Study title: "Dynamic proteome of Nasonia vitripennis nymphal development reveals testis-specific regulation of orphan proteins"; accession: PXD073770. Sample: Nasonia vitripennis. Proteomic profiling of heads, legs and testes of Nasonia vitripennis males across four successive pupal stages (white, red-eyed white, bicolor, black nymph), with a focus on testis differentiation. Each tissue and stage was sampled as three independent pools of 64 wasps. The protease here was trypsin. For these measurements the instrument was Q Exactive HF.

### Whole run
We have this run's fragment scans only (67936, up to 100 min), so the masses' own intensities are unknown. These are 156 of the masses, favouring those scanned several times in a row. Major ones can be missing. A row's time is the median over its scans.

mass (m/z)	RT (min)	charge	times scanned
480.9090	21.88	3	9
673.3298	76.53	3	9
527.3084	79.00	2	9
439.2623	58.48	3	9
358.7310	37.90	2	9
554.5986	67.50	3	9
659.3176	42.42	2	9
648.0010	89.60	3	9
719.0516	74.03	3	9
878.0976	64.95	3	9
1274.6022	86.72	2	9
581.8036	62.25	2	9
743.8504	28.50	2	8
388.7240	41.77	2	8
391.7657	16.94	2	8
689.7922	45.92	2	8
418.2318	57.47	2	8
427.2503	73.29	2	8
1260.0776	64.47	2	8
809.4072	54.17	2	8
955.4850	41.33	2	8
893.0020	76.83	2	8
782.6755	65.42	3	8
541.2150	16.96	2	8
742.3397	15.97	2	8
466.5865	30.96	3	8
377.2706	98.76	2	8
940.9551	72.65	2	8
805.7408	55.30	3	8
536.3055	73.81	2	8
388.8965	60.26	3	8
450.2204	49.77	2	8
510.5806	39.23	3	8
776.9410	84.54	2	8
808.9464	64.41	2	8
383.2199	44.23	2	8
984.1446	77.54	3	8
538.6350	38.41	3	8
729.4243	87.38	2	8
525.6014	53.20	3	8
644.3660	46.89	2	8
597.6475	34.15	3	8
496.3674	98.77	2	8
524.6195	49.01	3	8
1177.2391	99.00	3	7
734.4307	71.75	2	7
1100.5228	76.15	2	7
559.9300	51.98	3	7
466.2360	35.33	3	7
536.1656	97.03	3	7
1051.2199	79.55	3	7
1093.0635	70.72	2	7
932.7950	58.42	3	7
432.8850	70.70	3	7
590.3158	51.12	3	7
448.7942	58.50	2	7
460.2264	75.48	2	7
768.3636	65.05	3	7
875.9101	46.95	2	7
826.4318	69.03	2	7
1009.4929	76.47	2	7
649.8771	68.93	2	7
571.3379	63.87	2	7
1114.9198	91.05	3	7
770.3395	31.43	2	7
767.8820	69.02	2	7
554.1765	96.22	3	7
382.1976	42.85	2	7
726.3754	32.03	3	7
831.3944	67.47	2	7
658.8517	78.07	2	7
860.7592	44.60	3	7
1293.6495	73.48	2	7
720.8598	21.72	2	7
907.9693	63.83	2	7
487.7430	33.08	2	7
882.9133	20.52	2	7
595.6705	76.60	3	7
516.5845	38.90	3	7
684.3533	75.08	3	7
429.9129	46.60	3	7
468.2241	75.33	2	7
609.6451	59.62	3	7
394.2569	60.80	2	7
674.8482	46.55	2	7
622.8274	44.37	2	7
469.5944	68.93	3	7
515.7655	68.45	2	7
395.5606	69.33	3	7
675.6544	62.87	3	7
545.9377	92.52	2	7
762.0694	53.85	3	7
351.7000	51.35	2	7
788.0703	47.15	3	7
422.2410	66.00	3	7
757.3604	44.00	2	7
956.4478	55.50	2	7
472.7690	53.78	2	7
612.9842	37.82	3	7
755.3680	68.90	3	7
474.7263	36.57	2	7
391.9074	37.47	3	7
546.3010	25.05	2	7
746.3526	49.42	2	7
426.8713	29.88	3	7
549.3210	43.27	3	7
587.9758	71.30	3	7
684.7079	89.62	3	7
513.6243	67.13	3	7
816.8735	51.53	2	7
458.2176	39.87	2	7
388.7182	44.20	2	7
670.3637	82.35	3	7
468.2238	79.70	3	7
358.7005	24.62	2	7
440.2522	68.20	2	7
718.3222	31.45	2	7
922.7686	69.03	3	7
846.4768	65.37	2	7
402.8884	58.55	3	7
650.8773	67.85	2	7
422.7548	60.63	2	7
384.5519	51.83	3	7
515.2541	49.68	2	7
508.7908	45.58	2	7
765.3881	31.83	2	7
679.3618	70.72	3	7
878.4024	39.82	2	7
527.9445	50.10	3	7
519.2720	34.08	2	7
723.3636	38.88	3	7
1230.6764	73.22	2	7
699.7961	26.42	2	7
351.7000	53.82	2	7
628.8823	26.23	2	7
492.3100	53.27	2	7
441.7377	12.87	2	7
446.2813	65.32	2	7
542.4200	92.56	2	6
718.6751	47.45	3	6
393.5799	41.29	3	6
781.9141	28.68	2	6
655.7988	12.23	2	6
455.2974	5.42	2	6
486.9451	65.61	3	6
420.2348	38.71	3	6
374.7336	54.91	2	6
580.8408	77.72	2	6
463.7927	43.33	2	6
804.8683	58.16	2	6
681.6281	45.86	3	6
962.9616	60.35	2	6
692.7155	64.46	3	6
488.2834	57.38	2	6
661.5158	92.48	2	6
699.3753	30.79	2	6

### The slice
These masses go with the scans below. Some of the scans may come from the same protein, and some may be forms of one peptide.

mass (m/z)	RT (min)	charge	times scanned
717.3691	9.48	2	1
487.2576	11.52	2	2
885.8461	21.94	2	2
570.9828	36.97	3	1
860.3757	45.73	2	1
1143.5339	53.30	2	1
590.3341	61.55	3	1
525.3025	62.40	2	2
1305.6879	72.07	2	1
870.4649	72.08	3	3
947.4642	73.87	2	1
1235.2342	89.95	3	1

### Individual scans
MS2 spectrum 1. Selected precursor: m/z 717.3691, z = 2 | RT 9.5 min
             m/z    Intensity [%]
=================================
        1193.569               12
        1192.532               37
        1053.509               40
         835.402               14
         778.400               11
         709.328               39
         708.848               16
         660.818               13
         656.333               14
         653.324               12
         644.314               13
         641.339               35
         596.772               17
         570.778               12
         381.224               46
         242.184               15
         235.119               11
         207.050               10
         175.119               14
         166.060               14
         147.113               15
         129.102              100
Peptide: LKANNDHPYPHK - 0.99
From: Lysine--tRNA ligase (100114247, A0A7M7IQY8)
Peaks accounted for: 129.102 (y1-H2O+), 147.113 (y1+), 235.119 (int. HP), 242.184 (b2+), 381.224 (y3+), 596.772 (y10++), 641.339 (y5+), 644.314 (b11++), 656.333 (b6+), 660.818 (y11++), 708.848 (precursor-NH3++), 778.400 (y6+), 1053.509 (b9+), 1192.532 (y10+)

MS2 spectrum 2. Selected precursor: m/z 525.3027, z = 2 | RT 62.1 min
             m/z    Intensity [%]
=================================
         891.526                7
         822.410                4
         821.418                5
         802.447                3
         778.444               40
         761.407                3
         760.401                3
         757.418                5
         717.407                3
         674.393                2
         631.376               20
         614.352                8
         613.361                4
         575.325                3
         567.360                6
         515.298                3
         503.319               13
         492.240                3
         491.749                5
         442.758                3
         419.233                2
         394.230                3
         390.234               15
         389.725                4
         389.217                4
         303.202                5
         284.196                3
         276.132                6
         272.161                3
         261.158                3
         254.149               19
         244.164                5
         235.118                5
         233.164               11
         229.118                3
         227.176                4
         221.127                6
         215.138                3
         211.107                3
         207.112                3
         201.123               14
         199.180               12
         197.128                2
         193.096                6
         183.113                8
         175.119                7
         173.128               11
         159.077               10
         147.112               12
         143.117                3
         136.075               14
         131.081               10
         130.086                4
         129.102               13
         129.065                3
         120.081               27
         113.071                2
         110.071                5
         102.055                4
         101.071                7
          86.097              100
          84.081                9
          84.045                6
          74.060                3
Peptide: ASLFQISGVK - 0.99
From: K Homology domain-containing protein (A0A7M7QU37)
Peaks accounted for: 84.045 (imm(Q-NH3)), 84.081 (imm(K-NH3)), 86.097 (imm(L/I)), 101.071 (imm(Q)), 120.081 (imm(F)), 129.102 (y1-H2O+), 130.086 (y1-NH3+), 131.081 (a2+), 147.112 (y1+), 159.077 (b2+), 173.128 (int. SL-CO), 183.113 (int. SL-H2O), 201.123 (int. SL), 233.164 (int. LF-CO), 244.164 (a3+), 254.149 (b3-H2O+), 261.158 (int. LF), 272.161 (b3+), 276.132 (int. FQ), 303.202 (y3+), 389.217 (int. LFQ), 389.725 (y7++), 390.234 (y4+), 419.233 (b4+), 503.319 (y5+), 613.361 (y6-H2O+), 614.352 (y6-NH3+), 631.376 (y6+), 778.444 (y7+), 891.526 (y8+)

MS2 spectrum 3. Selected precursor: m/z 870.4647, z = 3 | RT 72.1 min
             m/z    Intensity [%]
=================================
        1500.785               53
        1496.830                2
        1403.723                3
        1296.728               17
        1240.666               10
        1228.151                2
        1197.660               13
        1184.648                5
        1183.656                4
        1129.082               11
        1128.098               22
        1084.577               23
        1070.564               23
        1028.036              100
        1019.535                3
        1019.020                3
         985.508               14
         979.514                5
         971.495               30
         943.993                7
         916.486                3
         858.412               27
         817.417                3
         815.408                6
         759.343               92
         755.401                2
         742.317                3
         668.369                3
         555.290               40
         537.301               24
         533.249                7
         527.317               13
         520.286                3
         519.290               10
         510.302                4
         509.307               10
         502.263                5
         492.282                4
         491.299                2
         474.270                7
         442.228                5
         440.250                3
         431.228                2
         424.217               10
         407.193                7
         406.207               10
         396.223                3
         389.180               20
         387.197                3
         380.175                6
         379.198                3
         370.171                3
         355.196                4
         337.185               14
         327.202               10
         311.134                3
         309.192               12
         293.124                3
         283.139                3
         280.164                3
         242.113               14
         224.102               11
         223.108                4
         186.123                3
Peptide: GPSISLPAGGSGKPYGIVIVPETC[Carbamidomethyl]PR - 0.99
From: Nidogen (A0A7M7Q578)
Peaks accounted for: 186.123 (int. GK), 224.102 (b3-H2O+), 242.113 (b3+), 283.139 (int. PAGG), 327.202 (a4+), 337.185 (b4-H2O+), 355.196 (b4+), 370.171 (int. PAGGS), 380.175 (y6++), 424.217 (b5-H2O+), 431.228 (int. PYGI), 442.228 (b5+), 533.249 (y4+), 537.301 (b6-H2O+), 742.317 (y6-NH3+), 759.343 (y6+), 858.412 (y7+), 943.993 (y18++), 971.495 (y8+), 979.514 (y19++), 1028.036 (y20++), 1070.564 (y9+), 1084.577 (y21++), 1128.098 (y22++), 1183.656 (y10+), 1228.151 (y24++), 1240.666 (y11+), 1403.723 (y12+), 1500.785 (y13+)

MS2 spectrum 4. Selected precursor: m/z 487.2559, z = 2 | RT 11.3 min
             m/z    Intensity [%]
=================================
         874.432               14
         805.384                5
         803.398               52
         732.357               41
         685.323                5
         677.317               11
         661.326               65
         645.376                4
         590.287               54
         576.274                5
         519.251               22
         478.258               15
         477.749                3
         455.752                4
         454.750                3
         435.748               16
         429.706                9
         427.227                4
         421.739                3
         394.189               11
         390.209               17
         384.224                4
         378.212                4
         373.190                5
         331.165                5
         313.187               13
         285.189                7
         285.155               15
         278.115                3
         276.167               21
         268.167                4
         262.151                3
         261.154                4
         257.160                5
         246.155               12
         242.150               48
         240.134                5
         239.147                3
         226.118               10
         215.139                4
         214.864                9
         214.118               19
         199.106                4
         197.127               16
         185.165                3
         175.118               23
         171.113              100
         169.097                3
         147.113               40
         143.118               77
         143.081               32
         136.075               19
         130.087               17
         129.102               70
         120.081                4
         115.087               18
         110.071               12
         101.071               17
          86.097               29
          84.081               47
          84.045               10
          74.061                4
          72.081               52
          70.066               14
Peptide: VAAAAAESQR - 0.99
From: K Homology domain-containing protein (A0A7M7QU37)
Peaks accounted for: 72.081 (imm(V)), 84.045 (imm(E-H2O)), 101.071 (imm(Q)), 115.087 (int. AA-CO), 143.081 (int. AA), 143.118 (a2+), 171.113 (b2+), 175.118 (y1+), 214.118 (int. AAA), 242.150 (b3+), 285.155 (int. AAAA), 285.189 (a4+), 313.187 (b4+), 331.165 (y6++), 384.224 (b5+), 390.209 (y3+), 519.251 (y4+), 590.287 (y5+), 661.326 (y6+), 732.357 (y7+), 803.398 (y8+), 874.432 (y9+)

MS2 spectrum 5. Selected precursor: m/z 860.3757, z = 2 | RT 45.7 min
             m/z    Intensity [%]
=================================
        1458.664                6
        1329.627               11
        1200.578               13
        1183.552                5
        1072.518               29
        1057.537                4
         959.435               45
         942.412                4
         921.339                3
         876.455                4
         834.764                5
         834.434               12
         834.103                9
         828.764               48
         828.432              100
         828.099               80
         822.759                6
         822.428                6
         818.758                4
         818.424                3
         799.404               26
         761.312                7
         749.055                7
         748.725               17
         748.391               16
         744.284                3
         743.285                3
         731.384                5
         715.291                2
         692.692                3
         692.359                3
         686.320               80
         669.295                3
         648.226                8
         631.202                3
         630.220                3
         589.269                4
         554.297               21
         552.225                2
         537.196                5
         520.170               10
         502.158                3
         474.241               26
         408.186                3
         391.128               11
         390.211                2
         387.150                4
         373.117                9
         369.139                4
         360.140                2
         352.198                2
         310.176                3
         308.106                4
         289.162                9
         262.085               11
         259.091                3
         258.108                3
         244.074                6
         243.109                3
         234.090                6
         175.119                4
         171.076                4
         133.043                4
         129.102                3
Peptide: C[Carbamidomethyl]TEEQLC[Carbamidomethyl]LPDGQGGR - 0.99
From: Nidogen (A0A7M7Q578)
Peaks accounted for: 133.043 (a1+), 175.119 (y1+), 234.090 (a2+), 243.109 (int. GQG), 244.074 (b2-H2O+), 258.108 (int. EQ), 259.091 (int. EE), 262.085 (b2+), 289.162 (y3+), 360.140 (int. TEE), 369.139 (int. EEQ-H2O), 373.117 (b3-H2O+), 387.150 (int. EEQ), 391.128 (b3+), 474.241 (y5+), 502.158 (b4-H2O+), 520.170 (b4+), 589.269 (y6+), 630.220 (b5-H2O+), 631.202 (b5-NH3+), 648.226 (b5+), 669.295 (y7-NH3+), 686.320 (y7+), 744.284 (b6-NH3+), 761.312 (b6+), 799.404 (y8+), 921.339 (b7+), 942.412 (y9-NH3+), 959.435 (y9+), 1072.518 (y10+), 1183.552 (y11-NH3+), 1200.578 (y11+), 1329.627 (y12+), 1458.664 (y13+)

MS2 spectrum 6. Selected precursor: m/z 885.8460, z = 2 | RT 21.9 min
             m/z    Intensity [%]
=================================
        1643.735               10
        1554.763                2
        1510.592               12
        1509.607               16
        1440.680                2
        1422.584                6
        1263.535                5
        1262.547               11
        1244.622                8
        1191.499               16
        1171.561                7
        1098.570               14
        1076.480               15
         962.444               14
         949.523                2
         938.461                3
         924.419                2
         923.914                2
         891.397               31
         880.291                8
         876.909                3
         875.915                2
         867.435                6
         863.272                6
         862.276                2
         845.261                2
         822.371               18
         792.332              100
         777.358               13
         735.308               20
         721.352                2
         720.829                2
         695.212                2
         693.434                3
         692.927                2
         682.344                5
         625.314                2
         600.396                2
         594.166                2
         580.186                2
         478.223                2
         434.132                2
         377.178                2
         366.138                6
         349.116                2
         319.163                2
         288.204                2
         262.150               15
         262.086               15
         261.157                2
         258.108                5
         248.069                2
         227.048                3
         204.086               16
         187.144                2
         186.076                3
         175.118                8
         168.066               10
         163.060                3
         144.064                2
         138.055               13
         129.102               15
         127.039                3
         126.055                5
Peptide: TC[Carbamidomethyl]SC[Carbamidomethyl]ADNAVGPC[Carbamidomethyl]TDSR - 0.99
From: Nidogen (A0A7M7Q578)
Peaks accounted for: 175.118 (y1+), 248.069 (int. C[Carbamidomethyl]S), 262.086 (b2+), 262.150 (y2+), 349.116 (b3+), 377.178 (y3+), 434.132 (int. SC[Carbamidomethyl]AD), 478.223 (y4+), 580.186 (b5+), 695.212 (b6+), 735.308 (y6+), 792.332 (y7+), 862.276 (b8-H2O+), 863.272 (b8-NH3+), 880.291 (b8+), 891.397 (y8+), 962.444 (y9+), 1076.480 (y10+), 1191.499 (y11+), 1262.547 (y12+), 1422.584 (y13+), 1509.607 (y14+)

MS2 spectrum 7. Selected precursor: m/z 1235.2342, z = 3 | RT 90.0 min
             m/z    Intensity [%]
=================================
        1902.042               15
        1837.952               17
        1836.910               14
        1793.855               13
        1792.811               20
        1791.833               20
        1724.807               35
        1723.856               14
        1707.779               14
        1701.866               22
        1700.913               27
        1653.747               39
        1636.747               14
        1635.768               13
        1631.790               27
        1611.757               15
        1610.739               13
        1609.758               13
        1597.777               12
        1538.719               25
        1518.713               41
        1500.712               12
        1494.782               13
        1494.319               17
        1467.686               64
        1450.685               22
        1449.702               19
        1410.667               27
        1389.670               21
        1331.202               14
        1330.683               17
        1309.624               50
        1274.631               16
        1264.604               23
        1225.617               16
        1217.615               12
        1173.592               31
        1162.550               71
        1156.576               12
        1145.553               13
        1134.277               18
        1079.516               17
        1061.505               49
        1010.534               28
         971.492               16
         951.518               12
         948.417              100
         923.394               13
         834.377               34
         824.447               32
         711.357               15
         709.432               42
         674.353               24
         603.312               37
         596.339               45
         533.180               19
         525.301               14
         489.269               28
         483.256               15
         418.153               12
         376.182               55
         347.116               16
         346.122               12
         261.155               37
Peptide: LPNSLAIDWYTDELC[Carbamidomethyl]WADAGTFTINC[Carbamidomethyl]ANIDNK as its M+2 isotope - 0.98
From: Nidogen (A0A7M7Q578)
Peaks accounted for: 261.155 (y2+), 346.122 (int. TDE), 347.116 (int. C[Carbamidomethyl]W), 376.182 (y3+), 418.153 (int. C[Carbamidomethyl]WA), 483.256 (int. PNSLA), 489.269 (y4+), 525.301 (b5+), 533.180 (int. C[Carbamidomethyl]WAD), 596.339 (b6+), 603.312 (y5+), 674.353 (y6+), 709.432 (b7+), 824.447 (b8+), 834.377 (y7+), 948.417 (y8+), 1010.534 (b9+), 1061.505 (y9+), 1156.576 (b10-NH3+), 1162.550 (y10+), 1173.592 (b10+), 1274.631 (b11+), 1309.624 (y11+), 1389.670 (b12+), 1410.667 (y12+), 1449.702 (y13-H2O+), 1450.685 (y13-NH3+), 1467.686 (y13+), 1500.712 (b13-H2O+), 1518.713 (b13+), 1538.719 (y14+), 1631.790 (b14+), 1635.768 (y15-H2O+), 1636.747 (y15-NH3+), 1653.747 (y15+), 1707.779 (y16-NH3+), 1724.807 (y16+), 1791.833 (b15+)

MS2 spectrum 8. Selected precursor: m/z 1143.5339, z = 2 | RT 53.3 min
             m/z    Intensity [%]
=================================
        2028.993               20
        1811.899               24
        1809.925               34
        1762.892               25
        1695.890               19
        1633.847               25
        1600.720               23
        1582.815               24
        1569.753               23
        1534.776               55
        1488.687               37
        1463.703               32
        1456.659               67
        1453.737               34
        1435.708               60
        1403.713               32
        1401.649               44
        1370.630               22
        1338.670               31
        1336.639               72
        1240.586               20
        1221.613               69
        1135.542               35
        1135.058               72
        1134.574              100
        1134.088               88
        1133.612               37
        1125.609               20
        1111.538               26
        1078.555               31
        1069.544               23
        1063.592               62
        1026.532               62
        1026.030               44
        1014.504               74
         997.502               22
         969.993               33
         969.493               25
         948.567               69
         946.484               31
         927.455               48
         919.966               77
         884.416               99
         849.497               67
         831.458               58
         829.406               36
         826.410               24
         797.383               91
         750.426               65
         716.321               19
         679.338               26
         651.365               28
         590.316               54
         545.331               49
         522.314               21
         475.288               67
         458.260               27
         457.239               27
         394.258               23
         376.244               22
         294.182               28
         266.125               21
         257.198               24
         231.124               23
Peptide: KESAGNEISEENISPNEYFK as its M+1 isotope - 0.90
From: Lysine--tRNA ligase (100114247, A0A7M7IQY8)
Peaks accounted for: 294.182 (y2+), 716.321 (b7+), 797.383 (y6+), 829.406 (b8+), 884.416 (y7+), 997.502 (y8+), 1111.538 (y9+), 1240.586 (y10+), 1401.649 (b13+), 1456.659 (y12+), 1488.687 (b14+), 1569.753 (y13+)

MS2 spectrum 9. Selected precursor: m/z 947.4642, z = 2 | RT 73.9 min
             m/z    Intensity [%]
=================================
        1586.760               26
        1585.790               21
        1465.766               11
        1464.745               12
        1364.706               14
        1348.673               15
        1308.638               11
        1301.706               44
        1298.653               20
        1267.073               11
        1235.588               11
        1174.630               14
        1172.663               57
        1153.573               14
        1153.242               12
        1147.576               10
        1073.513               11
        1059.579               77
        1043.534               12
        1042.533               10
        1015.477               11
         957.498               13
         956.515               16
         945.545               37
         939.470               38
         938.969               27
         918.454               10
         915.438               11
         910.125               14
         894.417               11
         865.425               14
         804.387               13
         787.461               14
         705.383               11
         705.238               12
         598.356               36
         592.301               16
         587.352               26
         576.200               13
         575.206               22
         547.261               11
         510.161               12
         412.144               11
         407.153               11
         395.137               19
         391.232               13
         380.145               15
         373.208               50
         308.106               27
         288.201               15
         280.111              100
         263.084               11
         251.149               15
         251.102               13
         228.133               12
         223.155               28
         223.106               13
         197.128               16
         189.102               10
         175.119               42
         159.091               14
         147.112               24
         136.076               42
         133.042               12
Peptide: EGENYEINGTTVGEILR - 0.99
From: Phosphorylase b kinase regulatory subunit (100116818, A0A7M7HB53)
Peaks accounted for: 136.076 (imm(Y)), 175.119 (y1+), 288.201 (y2+), 407.153 (int. ENY), 412.144 (b4-H2O+), 575.206 (b5-H2O+), 576.200 (b5-NH3+), 587.352 (y5+), 705.238 (b6-NH3+), 787.461 (y7+), 945.545 (y9+), 1059.579 (y10+), 1172.663 (y11+), 1301.706 (y12+)

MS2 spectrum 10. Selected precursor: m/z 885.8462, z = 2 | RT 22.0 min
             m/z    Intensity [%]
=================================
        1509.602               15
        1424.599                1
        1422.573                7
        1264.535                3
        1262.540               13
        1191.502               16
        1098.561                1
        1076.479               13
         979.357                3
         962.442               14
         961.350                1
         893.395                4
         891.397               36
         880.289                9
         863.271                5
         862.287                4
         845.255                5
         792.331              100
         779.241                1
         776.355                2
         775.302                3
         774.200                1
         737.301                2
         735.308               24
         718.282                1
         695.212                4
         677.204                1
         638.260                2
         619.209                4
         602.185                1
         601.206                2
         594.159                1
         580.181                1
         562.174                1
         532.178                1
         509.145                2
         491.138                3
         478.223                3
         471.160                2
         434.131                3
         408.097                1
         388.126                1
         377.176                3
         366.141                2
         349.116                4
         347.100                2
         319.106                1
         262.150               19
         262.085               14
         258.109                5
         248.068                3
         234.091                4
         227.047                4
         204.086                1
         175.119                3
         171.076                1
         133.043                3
Same precursor as scan 6 and at about the same time. Recurring here: scan 6's y7+, y8+, y9+, y10+, y11+, y12+, y13+ and y14+.
Peptide: TC[Carbamidomethyl]SC[Carbamidomethyl]ADNAVGPC[Carbamidomethyl]TDSR - 0.99
From: Nidogen (A0A7M7Q578)
Peaks accounted for: 133.043 (imm(C(cam))), 175.119 (y1+), 234.091 (a2+), 248.068 (int. C[Carbamidomethyl]S), 262.085 (b2+), 262.150 (y2+), 319.106 (int. SC[Carbamidomethyl]A), 347.100 (int. C[Carbamidomethyl]AD), 349.116 (b3+), 377.176 (y3+), 408.097 (int. C[Carbamidomethyl]SC[Carbamidomethyl]), 434.131 (int. SC[Carbamidomethyl]AD), 478.223 (y4+), 491.138 (b4-H2O+), 509.145 (b4+), 562.174 (b5-H2O+), 580.181 (b5+), 638.260 (y5+), 677.204 (b6-H2O+), 695.212 (b6+), 718.282 (y6-NH3+), 735.308 (y6+), 775.302 (y7-NH3+), 792.331 (y7+), 862.287 (b8-H2O+), 863.271 (b8-NH3+), 880.289 (b8+), 891.397 (y8+), 961.350 (b9-H2O+), 962.442 (y9+), 979.357 (b9+), 1076.479 (y10+), 1191.502 (y11+), 1262.540 (y12+), 1422.573 (y13+), 1509.602 (y14+)

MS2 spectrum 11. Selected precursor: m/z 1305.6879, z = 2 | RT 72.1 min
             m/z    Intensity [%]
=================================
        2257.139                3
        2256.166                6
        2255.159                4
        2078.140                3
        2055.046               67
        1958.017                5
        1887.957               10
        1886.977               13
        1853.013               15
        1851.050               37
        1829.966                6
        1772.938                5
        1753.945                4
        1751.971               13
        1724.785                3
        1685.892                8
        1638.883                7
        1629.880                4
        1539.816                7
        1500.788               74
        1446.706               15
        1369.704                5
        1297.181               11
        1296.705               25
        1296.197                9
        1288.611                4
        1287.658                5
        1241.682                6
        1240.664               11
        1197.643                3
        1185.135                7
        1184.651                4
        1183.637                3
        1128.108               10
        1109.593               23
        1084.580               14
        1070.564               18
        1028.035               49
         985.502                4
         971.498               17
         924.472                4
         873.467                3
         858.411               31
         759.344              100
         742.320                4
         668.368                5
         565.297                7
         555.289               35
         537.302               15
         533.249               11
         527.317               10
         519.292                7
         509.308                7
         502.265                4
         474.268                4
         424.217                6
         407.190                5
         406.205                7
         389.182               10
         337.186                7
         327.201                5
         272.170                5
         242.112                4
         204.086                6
Peptide: GPSISLPAGGSGKPYGIVIVPETC[Carbamidomethyl]PR as its M+1 isotope - 0.99
From: Nidogen (A0A7M7Q578)
Peaks accounted for: 242.112 (b3+), 272.170 (y2+), 337.186 (b4-H2O+), 424.217 (b5-H2O+), 533.249 (y4+), 537.302 (b6-H2O+), 742.320 (y6-NH3+), 759.344 (y6+), 858.411 (y7+), 924.472 (b11+), 971.498 (y8+), 1028.035 (y20++), 1070.564 (y9+), 1084.580 (y21++), 1109.593 (b13+), 1128.108 (y22++), 1183.637 (y10+), 1184.651 (y23++), 1240.664 (y11+), 1296.197 (precursor-H2O++), 1296.705 (precursor-H2O++ M+1), 1369.704 (b15+), 1500.788 (y13+), 1539.816 (b17+), 1638.883 (b18+), 1685.892 (y15+), 1751.971 (b19+), 1772.938 (y16+), 1829.966 (y17+), 1851.050 (b20+), 1886.977 (y18+), 1958.017 (y19+), 2055.046 (y20+), 2255.159 (y22+), 2256.166 (y22+ M+1)

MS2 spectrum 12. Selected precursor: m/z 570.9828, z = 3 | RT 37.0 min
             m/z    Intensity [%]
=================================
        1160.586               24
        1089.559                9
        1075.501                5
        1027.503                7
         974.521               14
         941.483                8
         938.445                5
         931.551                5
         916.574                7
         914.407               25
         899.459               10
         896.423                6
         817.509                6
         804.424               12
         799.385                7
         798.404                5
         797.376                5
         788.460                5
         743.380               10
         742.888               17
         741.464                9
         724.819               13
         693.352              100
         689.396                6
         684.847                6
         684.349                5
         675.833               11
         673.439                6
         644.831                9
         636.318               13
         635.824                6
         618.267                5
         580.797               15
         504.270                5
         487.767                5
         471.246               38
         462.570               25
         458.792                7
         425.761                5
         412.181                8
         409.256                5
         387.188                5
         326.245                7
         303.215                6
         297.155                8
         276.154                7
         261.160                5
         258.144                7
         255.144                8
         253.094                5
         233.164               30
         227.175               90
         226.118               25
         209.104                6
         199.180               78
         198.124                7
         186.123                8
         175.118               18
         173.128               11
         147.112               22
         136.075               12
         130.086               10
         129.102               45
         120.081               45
Peptide: LLVPQADGEDELKKR - 0.99
From: K Homology domain-containing protein (A0A7M7QU37)
Peaks accounted for: 175.118 (y1+), 198.124 (int. PQ-CO), 199.180 (a2+), 226.118 (int. PQ), 227.175 (b2+), 297.155 (int. PQA), 303.215 (y2+), 326.245 (b3+), 412.181 (int. PQAD), 462.570 (y12+++), 487.767 (y8++), 580.797 (y10++), 635.824 (y11-H2O++), 636.318 (y11-NH3++), 644.831 (y11++), 673.439 (y5+), 684.349 (y12-H2O++), 684.847 (y12-NH3++), 693.352 (y12++), 742.888 (y13++), 788.460 (y6+), 974.521 (y8+), 1089.559 (y9+), 1160.586 (y10+)

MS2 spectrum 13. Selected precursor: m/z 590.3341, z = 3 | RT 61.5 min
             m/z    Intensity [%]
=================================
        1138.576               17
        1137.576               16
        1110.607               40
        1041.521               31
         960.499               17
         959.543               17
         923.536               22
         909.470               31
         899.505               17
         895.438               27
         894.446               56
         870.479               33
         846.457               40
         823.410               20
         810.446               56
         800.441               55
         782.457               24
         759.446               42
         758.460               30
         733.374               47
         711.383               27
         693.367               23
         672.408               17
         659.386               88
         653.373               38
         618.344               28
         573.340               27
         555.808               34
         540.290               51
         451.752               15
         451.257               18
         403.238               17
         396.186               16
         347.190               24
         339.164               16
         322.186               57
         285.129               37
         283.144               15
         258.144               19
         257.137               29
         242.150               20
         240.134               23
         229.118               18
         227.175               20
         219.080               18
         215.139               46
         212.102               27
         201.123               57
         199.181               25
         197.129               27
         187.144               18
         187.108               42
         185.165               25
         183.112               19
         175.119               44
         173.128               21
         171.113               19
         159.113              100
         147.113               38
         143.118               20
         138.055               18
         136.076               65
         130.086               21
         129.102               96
Peptide: KQLAAFPNVFIHVER - 0.90
From: K Homology domain-containing protein (A0A7M7QU37)
Peaks accounted for: 175.119 (y1+), 240.134 (b2-NH3+), 540.290 (y4+), 555.808 (y9++), 653.373 (y5+), 659.386 (b6+), 800.441 (y6+), 870.479 (b8+), 899.505 (y7+), 1110.607 (y9+)

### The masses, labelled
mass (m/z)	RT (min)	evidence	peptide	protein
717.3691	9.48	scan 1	LKANNDHPYPHK	Lysine--tRNA ligase (A0A7M7IQY8)
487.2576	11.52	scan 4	VAAAAAESQR	K Homology domain-containing protein (A0A7M7QU37)
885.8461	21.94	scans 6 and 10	TC[Carbamidomethyl]SC[Carbamidomethyl]ADNAVGPC[Carbamidomethyl]TDSR	Nidogen (A0A7M7Q578)
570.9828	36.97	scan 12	LLVPQADGEDELKKR	K Homology domain-containing protein (A0A7M7QU37)
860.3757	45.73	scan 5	C[Carbamidomethyl]TEEQLC[Carbamidomethyl]LPDGQGGR	Nidogen (A0A7M7Q578)
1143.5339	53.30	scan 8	KESAGNEISEENISPNEYFK as its M+1 isotope	Lysine--tRNA ligase (A0A7M7IQY8)
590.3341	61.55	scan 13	KQLAAFPNVFIHVER	K Homology domain-containing protein (A0A7M7QU37)
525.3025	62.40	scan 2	ASLFQISGVK	K Homology domain-containing protein (A0A7M7QU37)
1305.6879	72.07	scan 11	GPSISLPAGGSGKPYGIVIVPETC[Carbamidomethyl]PR as its M+1 isotope	Nidogen (A0A7M7Q578)
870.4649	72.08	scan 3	GPSISLPAGGSGKPYGIVIVPETC[Carbamidomethyl]PR	Nidogen (A0A7M7Q578)
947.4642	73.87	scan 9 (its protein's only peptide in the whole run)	EGENYEINGTTVGEILR	Phosphorylase b kinase regulatory subunit (A0A7M7HB53) (rests on one peptide)
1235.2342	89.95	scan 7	LPNSLAIDWYTDELC[Carbamidomethyl]WADAGTFTINC[Carbamidomethyl]ANIDNK as its M+2 isotope	Nidogen (A0A7M7Q578)

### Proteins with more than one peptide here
- Scans 1 and 8: 2 peptides of Lysine--tRNA ligase (100114247, A0A7M7IQY8). These scans cover residues 74-93 and 102-113 of its 614 residues.
- Scans 2, 4, 12 and 13: 4 peptides of K Homology domain-containing protein (A0A7M7QU37). These scans cover residues 24-38, 49-58, 170-184 and 221-230 of its 340 residues.
- Scans 3, 5, 6, 7, 10 and 11: 4 peptides of Nidogen (A0A7M7Q578). These scans cover residues 1233-1264, 1307-1332 and 1344-1374 of its 1377 residues.